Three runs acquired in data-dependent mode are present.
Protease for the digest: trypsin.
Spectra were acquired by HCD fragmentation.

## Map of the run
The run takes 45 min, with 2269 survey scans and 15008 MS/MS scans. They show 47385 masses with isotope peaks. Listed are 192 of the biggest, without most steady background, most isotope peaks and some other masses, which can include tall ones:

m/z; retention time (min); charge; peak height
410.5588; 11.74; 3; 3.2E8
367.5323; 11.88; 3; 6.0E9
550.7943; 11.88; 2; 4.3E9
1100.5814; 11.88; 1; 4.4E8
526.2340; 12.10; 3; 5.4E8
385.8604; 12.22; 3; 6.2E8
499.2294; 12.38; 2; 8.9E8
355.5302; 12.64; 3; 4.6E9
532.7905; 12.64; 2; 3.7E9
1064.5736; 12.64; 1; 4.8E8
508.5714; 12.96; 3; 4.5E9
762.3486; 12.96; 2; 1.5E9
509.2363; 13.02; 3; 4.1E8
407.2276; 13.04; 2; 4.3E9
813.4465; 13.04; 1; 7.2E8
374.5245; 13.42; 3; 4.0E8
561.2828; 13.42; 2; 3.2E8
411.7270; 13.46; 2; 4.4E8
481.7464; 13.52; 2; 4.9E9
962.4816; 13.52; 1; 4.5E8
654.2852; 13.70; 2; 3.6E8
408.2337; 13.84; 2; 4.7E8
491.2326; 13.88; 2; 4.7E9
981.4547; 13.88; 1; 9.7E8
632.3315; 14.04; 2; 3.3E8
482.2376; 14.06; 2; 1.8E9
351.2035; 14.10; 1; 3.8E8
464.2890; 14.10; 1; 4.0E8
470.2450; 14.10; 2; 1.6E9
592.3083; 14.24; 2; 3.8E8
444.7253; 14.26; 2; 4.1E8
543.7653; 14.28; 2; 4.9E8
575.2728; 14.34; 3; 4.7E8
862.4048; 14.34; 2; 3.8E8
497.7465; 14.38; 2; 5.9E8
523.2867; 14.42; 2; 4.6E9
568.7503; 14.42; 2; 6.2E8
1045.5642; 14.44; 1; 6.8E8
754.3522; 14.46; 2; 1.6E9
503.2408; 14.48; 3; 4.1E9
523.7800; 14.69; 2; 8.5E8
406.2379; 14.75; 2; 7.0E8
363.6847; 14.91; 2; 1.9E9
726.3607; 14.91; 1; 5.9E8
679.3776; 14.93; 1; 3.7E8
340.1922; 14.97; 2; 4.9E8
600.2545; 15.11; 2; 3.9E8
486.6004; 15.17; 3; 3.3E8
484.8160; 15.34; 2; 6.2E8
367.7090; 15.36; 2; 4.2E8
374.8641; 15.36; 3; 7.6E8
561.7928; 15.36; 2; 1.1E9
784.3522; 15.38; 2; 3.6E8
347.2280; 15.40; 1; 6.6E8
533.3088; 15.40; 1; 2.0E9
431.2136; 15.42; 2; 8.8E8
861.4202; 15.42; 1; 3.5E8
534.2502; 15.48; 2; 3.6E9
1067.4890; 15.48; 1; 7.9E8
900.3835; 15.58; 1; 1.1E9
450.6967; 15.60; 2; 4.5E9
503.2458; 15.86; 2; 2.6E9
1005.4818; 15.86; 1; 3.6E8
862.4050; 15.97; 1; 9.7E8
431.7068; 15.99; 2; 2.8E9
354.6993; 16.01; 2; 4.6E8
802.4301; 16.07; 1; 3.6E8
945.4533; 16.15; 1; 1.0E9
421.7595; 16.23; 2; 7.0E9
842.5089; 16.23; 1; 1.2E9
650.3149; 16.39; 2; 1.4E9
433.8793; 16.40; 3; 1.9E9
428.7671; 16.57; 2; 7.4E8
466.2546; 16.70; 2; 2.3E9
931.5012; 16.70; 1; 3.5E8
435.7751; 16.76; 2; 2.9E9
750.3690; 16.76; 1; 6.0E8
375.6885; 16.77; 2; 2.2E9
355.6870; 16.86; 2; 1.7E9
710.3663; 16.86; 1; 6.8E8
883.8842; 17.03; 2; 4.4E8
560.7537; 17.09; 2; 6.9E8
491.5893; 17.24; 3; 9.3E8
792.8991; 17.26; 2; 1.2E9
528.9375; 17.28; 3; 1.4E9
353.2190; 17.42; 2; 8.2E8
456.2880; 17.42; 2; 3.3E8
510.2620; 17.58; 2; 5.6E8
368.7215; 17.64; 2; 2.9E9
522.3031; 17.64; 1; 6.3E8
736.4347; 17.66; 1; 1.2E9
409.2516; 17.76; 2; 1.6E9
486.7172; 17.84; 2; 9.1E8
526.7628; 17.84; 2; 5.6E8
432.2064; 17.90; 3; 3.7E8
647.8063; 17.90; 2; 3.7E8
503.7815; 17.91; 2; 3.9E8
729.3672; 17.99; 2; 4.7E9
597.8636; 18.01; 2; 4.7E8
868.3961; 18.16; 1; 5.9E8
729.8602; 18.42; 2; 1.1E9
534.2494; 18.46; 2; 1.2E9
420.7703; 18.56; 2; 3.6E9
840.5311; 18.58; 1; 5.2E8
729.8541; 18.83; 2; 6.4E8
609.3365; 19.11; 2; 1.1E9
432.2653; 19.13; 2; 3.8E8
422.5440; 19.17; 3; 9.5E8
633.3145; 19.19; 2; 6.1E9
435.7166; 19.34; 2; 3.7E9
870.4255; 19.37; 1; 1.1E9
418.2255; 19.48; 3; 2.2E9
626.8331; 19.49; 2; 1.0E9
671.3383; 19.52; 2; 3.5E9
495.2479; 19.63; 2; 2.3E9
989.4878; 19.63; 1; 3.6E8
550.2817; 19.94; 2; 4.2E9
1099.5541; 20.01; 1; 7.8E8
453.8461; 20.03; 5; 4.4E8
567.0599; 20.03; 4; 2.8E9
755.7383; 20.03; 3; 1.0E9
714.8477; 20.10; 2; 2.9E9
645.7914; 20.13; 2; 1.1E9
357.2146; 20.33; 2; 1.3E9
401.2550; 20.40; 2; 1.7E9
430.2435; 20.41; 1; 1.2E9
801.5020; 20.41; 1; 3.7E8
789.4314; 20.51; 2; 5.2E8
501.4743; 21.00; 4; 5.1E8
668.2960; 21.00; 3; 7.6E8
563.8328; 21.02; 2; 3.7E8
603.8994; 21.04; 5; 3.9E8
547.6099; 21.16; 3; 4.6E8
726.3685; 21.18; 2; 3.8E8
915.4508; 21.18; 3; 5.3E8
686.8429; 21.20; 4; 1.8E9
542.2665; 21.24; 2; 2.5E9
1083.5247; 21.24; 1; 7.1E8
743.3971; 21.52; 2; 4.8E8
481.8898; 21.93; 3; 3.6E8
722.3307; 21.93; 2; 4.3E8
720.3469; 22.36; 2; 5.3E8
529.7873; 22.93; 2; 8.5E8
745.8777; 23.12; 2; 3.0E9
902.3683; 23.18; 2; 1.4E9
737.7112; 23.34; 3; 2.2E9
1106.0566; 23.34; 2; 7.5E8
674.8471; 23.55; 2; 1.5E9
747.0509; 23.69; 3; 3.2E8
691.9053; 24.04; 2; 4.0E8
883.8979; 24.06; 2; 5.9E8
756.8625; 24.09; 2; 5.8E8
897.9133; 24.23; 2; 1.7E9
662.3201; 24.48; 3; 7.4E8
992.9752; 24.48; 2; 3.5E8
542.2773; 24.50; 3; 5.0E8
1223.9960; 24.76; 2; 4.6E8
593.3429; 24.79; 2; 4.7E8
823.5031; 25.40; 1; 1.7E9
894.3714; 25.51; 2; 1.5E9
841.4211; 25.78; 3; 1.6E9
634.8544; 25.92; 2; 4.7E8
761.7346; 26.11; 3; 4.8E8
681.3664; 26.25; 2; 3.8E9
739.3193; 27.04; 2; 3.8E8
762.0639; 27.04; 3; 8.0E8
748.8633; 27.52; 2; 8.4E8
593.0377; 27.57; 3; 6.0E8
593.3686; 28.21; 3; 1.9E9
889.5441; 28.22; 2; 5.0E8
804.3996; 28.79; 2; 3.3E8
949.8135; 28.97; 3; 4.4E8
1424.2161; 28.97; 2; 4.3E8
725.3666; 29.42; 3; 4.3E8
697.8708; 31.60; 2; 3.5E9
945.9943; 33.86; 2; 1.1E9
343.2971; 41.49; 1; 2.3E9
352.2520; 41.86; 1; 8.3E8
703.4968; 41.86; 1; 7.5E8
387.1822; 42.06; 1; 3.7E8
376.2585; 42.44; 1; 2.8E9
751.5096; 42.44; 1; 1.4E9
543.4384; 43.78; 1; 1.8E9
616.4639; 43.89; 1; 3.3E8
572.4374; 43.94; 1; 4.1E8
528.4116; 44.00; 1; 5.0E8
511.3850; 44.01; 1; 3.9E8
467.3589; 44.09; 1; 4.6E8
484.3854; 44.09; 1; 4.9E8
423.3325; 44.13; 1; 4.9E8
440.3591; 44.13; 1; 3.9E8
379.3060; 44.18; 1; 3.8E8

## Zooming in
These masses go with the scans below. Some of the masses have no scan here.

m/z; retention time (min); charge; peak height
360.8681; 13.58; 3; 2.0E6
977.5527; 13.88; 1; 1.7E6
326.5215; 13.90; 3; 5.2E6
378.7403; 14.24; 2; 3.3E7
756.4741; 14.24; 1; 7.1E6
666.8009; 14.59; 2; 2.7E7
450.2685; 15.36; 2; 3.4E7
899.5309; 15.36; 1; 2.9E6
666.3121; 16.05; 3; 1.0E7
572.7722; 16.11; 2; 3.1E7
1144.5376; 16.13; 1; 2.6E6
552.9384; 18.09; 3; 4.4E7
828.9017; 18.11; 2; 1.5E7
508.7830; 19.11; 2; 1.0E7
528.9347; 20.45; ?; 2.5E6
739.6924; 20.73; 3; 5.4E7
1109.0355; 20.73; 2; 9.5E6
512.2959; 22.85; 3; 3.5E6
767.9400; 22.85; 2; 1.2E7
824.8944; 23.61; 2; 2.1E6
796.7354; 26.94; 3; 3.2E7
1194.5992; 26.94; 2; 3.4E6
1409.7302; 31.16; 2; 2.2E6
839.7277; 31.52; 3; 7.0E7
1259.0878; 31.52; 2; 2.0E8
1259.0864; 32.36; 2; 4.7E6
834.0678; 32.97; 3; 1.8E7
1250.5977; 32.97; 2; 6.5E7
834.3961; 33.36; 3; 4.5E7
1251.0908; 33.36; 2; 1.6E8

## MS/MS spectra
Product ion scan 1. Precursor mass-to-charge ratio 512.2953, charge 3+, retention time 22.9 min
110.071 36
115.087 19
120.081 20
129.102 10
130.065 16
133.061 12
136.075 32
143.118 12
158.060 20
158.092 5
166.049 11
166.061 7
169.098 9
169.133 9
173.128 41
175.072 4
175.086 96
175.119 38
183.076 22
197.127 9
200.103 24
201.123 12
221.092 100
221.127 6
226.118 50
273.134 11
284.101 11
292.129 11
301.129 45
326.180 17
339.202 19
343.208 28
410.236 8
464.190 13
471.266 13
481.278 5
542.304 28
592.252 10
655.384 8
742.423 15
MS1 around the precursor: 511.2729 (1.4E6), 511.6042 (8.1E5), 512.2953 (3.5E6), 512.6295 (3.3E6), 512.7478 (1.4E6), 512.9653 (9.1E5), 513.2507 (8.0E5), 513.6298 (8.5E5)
Candidate sequences:
1. AQPQLAALSLAQPAR (confidence 0.99)
Peak assignments: 158.092: y1-NH3 | 175.119: y1 | 183.076: b2-NH3 | 200.103: b2 | 326.180: y3-NH3 | 339.202: int. PQL | 343.208: y3 | 410.236: int. PQLA | 471.266: y4 | 481.278: int. PQLAA | 542.304: y5 | 655.384: y6 | 742.423: y7

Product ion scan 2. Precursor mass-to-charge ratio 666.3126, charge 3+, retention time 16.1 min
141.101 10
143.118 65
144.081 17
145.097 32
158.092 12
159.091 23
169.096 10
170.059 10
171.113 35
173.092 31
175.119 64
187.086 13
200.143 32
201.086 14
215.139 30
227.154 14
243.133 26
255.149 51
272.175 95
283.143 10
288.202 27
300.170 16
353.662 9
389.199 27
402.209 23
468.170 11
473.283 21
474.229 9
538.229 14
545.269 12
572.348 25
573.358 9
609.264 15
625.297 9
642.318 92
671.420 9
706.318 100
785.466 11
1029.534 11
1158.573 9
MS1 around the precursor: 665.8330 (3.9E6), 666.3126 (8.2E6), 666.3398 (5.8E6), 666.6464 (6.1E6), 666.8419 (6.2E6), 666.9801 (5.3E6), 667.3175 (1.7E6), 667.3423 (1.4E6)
Candidate sequences: not identified

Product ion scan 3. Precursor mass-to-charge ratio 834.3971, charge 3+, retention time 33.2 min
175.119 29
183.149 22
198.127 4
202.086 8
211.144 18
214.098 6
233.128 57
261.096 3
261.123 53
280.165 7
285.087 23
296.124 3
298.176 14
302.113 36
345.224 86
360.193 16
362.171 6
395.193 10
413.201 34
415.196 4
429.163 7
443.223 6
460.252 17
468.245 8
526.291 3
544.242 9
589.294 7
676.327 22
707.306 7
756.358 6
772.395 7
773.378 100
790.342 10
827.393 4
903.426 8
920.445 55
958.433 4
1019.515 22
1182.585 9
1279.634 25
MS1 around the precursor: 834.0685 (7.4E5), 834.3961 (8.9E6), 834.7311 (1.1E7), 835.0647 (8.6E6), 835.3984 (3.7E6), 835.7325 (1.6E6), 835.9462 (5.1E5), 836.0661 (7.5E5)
Candidate sequences:
1. WDLPLSDMYTPYVFPSEN(deam)GLR (confidence 0.99)
Peak assignments: 175.119: y1 | 183.149: int. LP-CO | 211.144: int. LP | 233.128: int. PY-CO | 261.123: int. PY | 280.165: int. PLS-H2O | 298.176: int. PLS | 302.113: b2 | 345.224: y3 | 360.193: int. PYV | 362.171: int. YTP | 413.201: int. PLSD | 415.196: b3 | 429.163: int. PSEN(deam) | 443.223: y4-NH3 | 460.252: y4 | 544.242: int. PLSDM | 589.294: y5 | 676.327: y6 | 707.306: int. PLSDMY | 756.358: y7-NH3 | 773.378: y7 | 827.393: b7 | 903.426: y8-NH3 | 920.445: y8 | 958.433: b8 | 1019.515: y9 | 1182.585: y10 | 1279.634: y11

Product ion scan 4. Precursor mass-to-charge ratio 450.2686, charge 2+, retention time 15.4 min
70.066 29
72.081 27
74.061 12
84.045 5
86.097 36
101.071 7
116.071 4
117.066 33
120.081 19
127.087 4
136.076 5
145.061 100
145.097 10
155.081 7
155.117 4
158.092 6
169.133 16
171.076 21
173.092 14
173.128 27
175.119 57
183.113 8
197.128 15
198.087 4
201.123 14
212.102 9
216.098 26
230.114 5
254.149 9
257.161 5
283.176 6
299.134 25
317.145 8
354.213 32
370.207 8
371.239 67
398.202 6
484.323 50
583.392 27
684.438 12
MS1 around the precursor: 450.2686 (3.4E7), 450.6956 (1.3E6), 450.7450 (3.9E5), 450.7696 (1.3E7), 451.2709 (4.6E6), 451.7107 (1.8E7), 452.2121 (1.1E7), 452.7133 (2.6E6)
Candidate sequences:
1. SGATVIPVR (confidence 0.99)
Peak assignments: 70.066: Imm-P | 72.081: Imm-V | 74.061: Imm-T | 86.097: Imm-L/I | 117.066: a2 | 145.061: b2 | 145.097: int. AT-CO | 155.081: int. AT-H2O | 158.092: y1-NH3 | 169.133: int. PV-CO | 173.092: int. AT | 173.128: int. TV-CO | 175.119: y1 | 183.113: int. TV-H2O | 197.128: int. PV | 198.087: b3-H2O | 201.123: int. TV | 212.102: int. GAT-H2O | 216.098: b3 | 230.114: int. GAT | 257.161: y2-NH3 | 299.134: b4-H2O | 317.145: b4 | 354.213: y3-NH3 | 371.239: y3 | 398.202: b5-H2O | 484.323: y4 | 583.392: y5 | 684.438: y6

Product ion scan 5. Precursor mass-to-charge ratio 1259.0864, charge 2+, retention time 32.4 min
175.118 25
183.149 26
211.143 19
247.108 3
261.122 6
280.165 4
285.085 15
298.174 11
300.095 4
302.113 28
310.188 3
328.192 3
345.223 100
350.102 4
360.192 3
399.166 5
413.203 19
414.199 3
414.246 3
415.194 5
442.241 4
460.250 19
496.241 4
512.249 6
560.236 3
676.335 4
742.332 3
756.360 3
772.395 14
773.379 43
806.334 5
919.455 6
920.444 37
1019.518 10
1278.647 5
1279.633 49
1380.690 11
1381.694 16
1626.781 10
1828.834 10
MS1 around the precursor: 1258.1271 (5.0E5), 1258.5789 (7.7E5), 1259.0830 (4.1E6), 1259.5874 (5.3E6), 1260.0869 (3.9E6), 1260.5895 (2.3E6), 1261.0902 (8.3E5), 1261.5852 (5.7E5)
Compared with scan 3, this peptide measures about 15.99 Da heavier. The peaks in common include scan 3's y1, y3, y4, y6, y7, y8, y9 and y11.
Candidate sequences:
1. WDLPLSDM(ox)YTPYVFPSEN(deam)GLR (confidence 0.99)
Peak assignments: 175.118: y1 | 183.149: int. LP-CO | 211.143: int. LP | 261.122: int. PY | 280.165: int. PLS-H2O | 298.174: int. PLS | 302.113: b2 | 328.192: y3-NH3 | 345.223: y3 | 350.102: int. SDM(ox) | 360.192: int. PYV | 413.203: int. PLSD | 415.194: b3 | 442.241: y4-H2O | 460.250: y4 | 512.249: b4 | 560.236: int. PLSDM(ox) | 676.335: y6 | 756.360: y7-NH3 | 773.379: y7 | 920.444: y8 | 1019.518: y9 | 1279.633: y11 | 1380.690: y12 | 1381.694: y12+i | 1626.781: y14-CH4SO | 1828.834: y16-CH4SO

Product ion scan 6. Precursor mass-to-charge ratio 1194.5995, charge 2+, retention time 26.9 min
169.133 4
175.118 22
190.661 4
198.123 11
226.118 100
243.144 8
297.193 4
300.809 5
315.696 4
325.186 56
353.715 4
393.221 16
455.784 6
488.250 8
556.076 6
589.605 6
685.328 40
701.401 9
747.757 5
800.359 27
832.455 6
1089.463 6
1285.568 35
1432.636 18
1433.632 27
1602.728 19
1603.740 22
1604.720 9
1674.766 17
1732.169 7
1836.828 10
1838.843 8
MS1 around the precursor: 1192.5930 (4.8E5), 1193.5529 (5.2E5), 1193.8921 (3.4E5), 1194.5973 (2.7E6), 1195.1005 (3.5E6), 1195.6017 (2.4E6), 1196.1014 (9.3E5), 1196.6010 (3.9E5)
Candidate sequences:
1. VKPQVYAGLFPVSSDDYEAFR (confidence 0.90)
Peak assignments: 175.118: y1 | 325.186: int. PQV | 393.221: y3 | 488.250: int. PQVY | 685.328: y5 | 800.359: y6 | 1089.463: y9 | 1285.568: y11 | 1432.636: y12 | 1433.632: y12+i | 1602.728: y14 | 1603.740: y14+i | 1836.828: y16

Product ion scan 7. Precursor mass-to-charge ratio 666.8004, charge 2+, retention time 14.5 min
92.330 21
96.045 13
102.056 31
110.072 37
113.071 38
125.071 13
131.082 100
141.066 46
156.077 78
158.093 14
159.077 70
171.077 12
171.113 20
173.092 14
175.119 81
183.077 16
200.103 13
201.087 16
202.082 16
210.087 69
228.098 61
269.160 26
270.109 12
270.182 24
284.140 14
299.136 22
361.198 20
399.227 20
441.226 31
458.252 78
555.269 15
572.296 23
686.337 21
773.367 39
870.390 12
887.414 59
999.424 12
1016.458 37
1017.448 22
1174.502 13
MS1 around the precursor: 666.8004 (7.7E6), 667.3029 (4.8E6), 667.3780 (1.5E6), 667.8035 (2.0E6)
Candidate sequences:
1. GTSAENSNNPWR (confidence 0.99)
Peak assignments: 102.056: Imm-E | 131.082: a2 | 141.066: b2-H2O | 158.093: y1-NH3 | 159.077: b2 | 173.092: int. AE-CO | 175.119: y1 | 183.077: int. AE-H2O | 201.087: int. AE | 202.082: int. NS | 228.098: b3-H2O | 284.140: int. PW | 299.136: b4-H2O | 361.198: y2 | 441.226: y3-NH3 | 458.252: y3 | 555.269: y4-NH3 | 572.296: y4 | 686.337: y5 | 773.367: y6 | 870.390: y7-NH3 | 887.414: y7 | 999.424: y8-NH3 | 1016.458: y8

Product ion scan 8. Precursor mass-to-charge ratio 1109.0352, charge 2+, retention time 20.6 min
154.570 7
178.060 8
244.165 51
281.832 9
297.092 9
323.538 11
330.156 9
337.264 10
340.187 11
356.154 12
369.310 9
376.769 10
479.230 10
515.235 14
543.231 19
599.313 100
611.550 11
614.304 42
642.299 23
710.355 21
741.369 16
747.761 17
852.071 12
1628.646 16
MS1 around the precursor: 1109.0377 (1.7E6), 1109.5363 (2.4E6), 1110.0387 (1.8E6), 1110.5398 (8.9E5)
Candidate sequences:
1. GQYGHVVIDM(ox)YPLEPGSNPK (confidence 0.90)
Peak assignments: 244.165: y2 | 340.187: int. PLE | 356.154: int. PGSN | 515.235: a5 | 543.231: b5 | 599.313: y6 | 614.304: a6 | 642.299: b6 | 741.369: b7

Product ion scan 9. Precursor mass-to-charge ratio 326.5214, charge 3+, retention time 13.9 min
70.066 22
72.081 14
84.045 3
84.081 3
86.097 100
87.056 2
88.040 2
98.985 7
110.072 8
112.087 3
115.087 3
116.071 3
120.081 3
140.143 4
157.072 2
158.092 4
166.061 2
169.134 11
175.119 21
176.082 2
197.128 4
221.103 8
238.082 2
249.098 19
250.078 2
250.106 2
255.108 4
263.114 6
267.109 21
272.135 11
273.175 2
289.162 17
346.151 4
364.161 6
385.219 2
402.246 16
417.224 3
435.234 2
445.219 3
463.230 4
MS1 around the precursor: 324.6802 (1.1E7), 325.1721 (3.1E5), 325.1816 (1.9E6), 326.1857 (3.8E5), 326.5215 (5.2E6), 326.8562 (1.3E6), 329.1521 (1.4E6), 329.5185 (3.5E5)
Candidate sequences:
1. EHPVLLNR (confidence 0.99)
Peak assignments: 70.066: Imm-P | 72.081: Imm-V | 84.045: Imm-E-H2O | 86.097: Imm-L/I | 87.056: Imm-N | 110.072: Imm-H | 112.087: Imm-R-NH3 | 158.092: y1-NH3 | 169.134: int. PV-CO | 175.119: y1 | 197.128: int. PV | 249.098: b2-H2O | 267.109: b2 | 272.135: y2-NH3 | 289.162: y2 | 346.151: b3-H2O | 364.161: b3 | 385.219: y3-NH3 | 402.246: y3 | 435.234: a4 | 445.219: b4-H2O | 463.230: b4

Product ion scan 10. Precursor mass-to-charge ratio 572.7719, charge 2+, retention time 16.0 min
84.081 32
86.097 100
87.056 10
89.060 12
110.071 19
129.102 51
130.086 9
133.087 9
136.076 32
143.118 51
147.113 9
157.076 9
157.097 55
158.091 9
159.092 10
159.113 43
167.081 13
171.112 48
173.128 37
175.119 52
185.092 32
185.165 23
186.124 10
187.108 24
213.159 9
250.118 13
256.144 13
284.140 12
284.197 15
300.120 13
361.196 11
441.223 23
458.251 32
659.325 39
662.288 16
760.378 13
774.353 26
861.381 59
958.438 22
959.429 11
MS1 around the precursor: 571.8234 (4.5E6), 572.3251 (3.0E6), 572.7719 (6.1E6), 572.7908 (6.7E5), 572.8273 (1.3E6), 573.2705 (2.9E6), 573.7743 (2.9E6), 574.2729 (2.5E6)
Candidate sequences:
1. VSPSDSNPWR (confidence 0.99)
Peak assignments: 87.056: Imm-N | 158.091: y1-NH3 | 159.092: Imm-W | 159.113: a2 | 175.119: y1 | 187.108: b2 | 300.120: int. PSD | 361.196: y2 | 441.223: y3-NH3 | 458.251: y3 | 659.325: y5 | 774.353: y6 | 861.381: y7 | 958.438: y8

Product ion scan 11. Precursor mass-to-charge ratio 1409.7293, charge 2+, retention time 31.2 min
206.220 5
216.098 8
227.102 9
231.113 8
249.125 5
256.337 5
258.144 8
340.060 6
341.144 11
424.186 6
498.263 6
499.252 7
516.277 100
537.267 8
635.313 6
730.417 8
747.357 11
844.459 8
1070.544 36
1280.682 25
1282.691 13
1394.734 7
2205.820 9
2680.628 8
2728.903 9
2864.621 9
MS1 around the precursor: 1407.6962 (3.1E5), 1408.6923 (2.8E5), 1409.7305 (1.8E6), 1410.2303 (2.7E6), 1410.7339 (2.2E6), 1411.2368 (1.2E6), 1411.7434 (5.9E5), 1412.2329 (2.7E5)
Candidate sequences:
1. FTVGIYDDVTNLSLPLPENTLPNSAK (confidence 0.60)
Peak assignments: 216.098: int. TN | 227.102: int. PE | 231.113: b2-H2O | 249.125: b2 | 258.144: int. TVG | 341.144: int. PEN | 498.263: y5-H2O | 499.252: y5-NH3 | 516.277: y5 | 730.417: y7 | 844.459: y8 | 1070.544: y10 | 1280.682: y12

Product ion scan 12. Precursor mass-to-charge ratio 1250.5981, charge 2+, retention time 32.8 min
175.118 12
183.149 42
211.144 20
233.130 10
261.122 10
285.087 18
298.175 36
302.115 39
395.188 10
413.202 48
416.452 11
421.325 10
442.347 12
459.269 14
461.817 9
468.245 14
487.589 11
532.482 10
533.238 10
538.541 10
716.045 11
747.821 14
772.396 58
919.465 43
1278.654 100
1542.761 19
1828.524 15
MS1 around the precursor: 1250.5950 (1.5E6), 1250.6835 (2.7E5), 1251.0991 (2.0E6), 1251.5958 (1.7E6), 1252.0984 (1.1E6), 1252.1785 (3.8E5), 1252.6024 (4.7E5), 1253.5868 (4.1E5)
Relative to scan 3, the neutral mass is about 0.99 Da lighter. Recurring here: scan 3's b2 and y1. Moved by the same mass: scan 3's y4 to 459.269, y7 to 772.396, y8 to 919.465, y11 to 1278.654.
Candidate sequences:
1. WDLPLSDMYTPYVFPSENGLR (confidence 0.90)
Peak assignments: 175.118: y1 | 183.149: int. LP-CO | 211.144: int. LP | 233.130: int. PY-CO | 261.122: int. PY | 298.175: int. PLS | 302.115: b2 | 413.202: int. PLSD | 459.269: y4 | 772.396: y7 | 919.465: y8 | 1278.654: y11 | 1542.761: y13

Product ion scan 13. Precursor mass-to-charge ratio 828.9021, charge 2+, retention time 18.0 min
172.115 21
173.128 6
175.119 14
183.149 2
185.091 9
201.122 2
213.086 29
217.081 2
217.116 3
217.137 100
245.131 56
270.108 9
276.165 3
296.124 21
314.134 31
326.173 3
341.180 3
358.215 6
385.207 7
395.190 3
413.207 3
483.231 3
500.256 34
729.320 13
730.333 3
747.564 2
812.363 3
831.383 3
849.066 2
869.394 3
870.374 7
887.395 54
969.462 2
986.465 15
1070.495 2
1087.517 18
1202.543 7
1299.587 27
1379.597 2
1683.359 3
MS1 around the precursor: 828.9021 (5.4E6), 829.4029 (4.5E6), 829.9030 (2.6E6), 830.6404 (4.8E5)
Candidate sequences:
1. MLLPDTVGTGGDSHTR (confidence 0.99)
Peak assignments: 173.128: int. TV-CO | 175.119: y1 | 185.091: int. PD-CO | 201.122: int. TV | 213.086: int. PD | 217.081: int. DT | 217.137: a2 | 245.131: b2 | 276.165: y2 | 296.124: int. PDT-H2O | 314.134: int. PDT | 326.173: int. LPD | 358.215: b3 | 483.231: y4-NH3 | 500.256: y4 | 729.320: y7 | 812.363: y8-H2O | 870.374: y9-NH3 | 887.395: y9 | 986.465: y10 | 1087.517: y11 | 1202.543: y12 | 1299.587: y13

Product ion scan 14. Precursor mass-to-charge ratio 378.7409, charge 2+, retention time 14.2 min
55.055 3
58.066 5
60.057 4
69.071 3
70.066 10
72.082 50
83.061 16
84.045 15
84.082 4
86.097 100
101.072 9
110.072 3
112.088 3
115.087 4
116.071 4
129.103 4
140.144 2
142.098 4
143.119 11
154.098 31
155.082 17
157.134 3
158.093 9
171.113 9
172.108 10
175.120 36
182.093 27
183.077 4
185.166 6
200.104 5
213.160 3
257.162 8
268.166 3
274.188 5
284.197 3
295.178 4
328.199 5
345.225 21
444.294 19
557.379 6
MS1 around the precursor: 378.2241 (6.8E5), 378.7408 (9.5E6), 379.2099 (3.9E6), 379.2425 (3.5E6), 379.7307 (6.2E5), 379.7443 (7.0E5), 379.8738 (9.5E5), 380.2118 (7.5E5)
Candidate sequences:
1. QAIVAVR (confidence 0.99)
Peak assignments: 72.082: Imm-V | 84.045: Imm-Q-NH3 | 86.097: Imm-L/I | 101.072: a1 | 112.088: Imm-R-NH3 | 143.119: int. VA-CO | 158.093: y1-NH3 | 171.113: int. VA | 172.108: a2 | 175.120: y1 | 182.093: b2-H2O | 183.077: b2-NH3 | 185.166: int. IV-CO | 200.104: b2 | 213.160: int. IV | 257.162: y2-NH3 | 274.188: y2 | 284.197: int. AIV | 295.178: b3-H2O | 328.199: y3-NH3 | 345.225: y3 | 444.294: y4 | 557.379: y5

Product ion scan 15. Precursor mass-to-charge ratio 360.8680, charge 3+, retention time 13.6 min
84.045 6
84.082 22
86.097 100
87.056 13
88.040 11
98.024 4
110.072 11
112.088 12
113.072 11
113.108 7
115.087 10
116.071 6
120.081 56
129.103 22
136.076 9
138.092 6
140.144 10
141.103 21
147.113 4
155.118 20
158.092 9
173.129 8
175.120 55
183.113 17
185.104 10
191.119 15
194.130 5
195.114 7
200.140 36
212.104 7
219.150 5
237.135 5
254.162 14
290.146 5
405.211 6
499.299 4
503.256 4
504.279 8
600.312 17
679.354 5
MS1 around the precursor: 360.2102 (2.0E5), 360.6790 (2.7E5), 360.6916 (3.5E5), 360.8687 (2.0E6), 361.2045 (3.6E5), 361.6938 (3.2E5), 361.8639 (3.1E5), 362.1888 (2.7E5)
Candidate sequences:
1. NLPRPNVDR (confidence 0.98)
Peak assignments: 86.097: Imm-L/I | 87.056: a1 | 88.040: Imm-D | 112.088: Imm-R-NH3 | 158.092: y1-NH3 | 175.120: y1 | 195.114: y3²⁺ | 200.140: a2 | 212.104: int. PN | 254.162: int. PR | 290.146: y2 | 503.256: y4 | 600.312: y5 | 679.354: int. PRPNVD

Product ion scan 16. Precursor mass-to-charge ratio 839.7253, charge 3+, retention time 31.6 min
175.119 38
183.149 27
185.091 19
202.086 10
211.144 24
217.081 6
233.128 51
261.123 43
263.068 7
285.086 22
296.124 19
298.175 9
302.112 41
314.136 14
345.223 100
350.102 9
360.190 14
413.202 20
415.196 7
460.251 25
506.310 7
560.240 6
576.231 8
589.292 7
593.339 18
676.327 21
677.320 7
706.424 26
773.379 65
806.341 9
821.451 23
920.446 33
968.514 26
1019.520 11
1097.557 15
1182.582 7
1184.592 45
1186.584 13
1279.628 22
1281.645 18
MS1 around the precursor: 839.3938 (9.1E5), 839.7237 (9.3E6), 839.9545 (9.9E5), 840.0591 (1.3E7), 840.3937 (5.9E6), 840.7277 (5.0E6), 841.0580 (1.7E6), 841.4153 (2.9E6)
The same neutral mass as scan 5, at another charge. The peaks in common include that scan's y1, y3, y4, y6, y7, y8, y9 and y11.
Candidate sequences:
1. WDLPLSDM(ox)YTPYVFPSEN(deam)GLR (confidence 0.98)
Peak assignments: 175.119: y1 | 183.149: int. LP-CO | 185.091: int. PS | 211.144: int. LP | 217.081: int. SE | 233.128: int. PY-CO | 261.123: int. PY | 263.068: int. DM(ox) | 296.124: int. PSE-H2O | 298.175: int. PLS | 302.112: b2 | 314.136: int. PSE | 345.223: y3 | 350.102: int. SDM(ox) | 360.190: int. PYV | 413.202: int. PLSD | 415.196: b3 | 460.251: y4 | 560.240: int. PLSDM(ox) | 589.292: y5 | 676.327: y6 | 773.379: y7 | 920.446: y8 | 1019.520: y9 | 1182.582: y10 | 1279.628: y11

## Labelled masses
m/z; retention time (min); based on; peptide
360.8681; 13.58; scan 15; NLPRPNVDR
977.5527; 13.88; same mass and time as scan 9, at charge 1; EHPVLLNR
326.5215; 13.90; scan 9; EHPVLLNR
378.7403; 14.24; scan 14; QAIVAVR
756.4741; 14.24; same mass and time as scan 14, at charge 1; QAIVAVR
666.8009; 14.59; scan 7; GTSAENSNNPWR
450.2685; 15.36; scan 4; SGATVIPVR
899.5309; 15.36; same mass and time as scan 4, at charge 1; SGATVIPVR
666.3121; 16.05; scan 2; not assigned
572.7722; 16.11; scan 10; VSPSDSNPWR
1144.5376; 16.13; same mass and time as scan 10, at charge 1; VSPSDSNPWR
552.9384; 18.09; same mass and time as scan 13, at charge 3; MLLPDTVGTGGDSHTR
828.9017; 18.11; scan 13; MLLPDTVGTGGDSHTR
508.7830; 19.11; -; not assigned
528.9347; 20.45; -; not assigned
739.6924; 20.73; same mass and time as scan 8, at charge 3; GQYGHVVIDM(ox)YPLEPGSNPK
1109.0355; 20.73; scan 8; GQYGHVVIDM(ox)YPLEPGSNPK
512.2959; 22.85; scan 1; AQPQLAALSLAQPAR
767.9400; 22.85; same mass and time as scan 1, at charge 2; AQPQLAALSLAQPAR
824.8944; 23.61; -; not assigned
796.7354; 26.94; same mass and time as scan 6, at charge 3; VKPQVYAGLFPVSSDDYEAFR
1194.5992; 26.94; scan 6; VKPQVYAGLFPVSSDDYEAFR
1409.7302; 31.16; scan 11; FTVGIYDDVTNLSLPLPENTLPNSAK (uncertain)
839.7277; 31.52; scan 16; WDLPLSDM(ox)YTPYVFPSEN(deam)GLR
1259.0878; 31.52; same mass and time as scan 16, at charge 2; WDLPLSDM(ox)YTPYVFPSEN(deam)GLR
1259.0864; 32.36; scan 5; WDLPLSDM(ox)YTPYVFPSEN(deam)GLR
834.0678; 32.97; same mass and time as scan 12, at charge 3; WDLPLSDMYTPYVFPSENGLR
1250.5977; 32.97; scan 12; WDLPLSDMYTPYVFPSENGLR
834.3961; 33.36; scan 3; WDLPLSDMYTPYVFPSEN(deam)GLR
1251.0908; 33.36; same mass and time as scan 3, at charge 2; WDLPLSDMYTPYVFPSEN(deam)GLR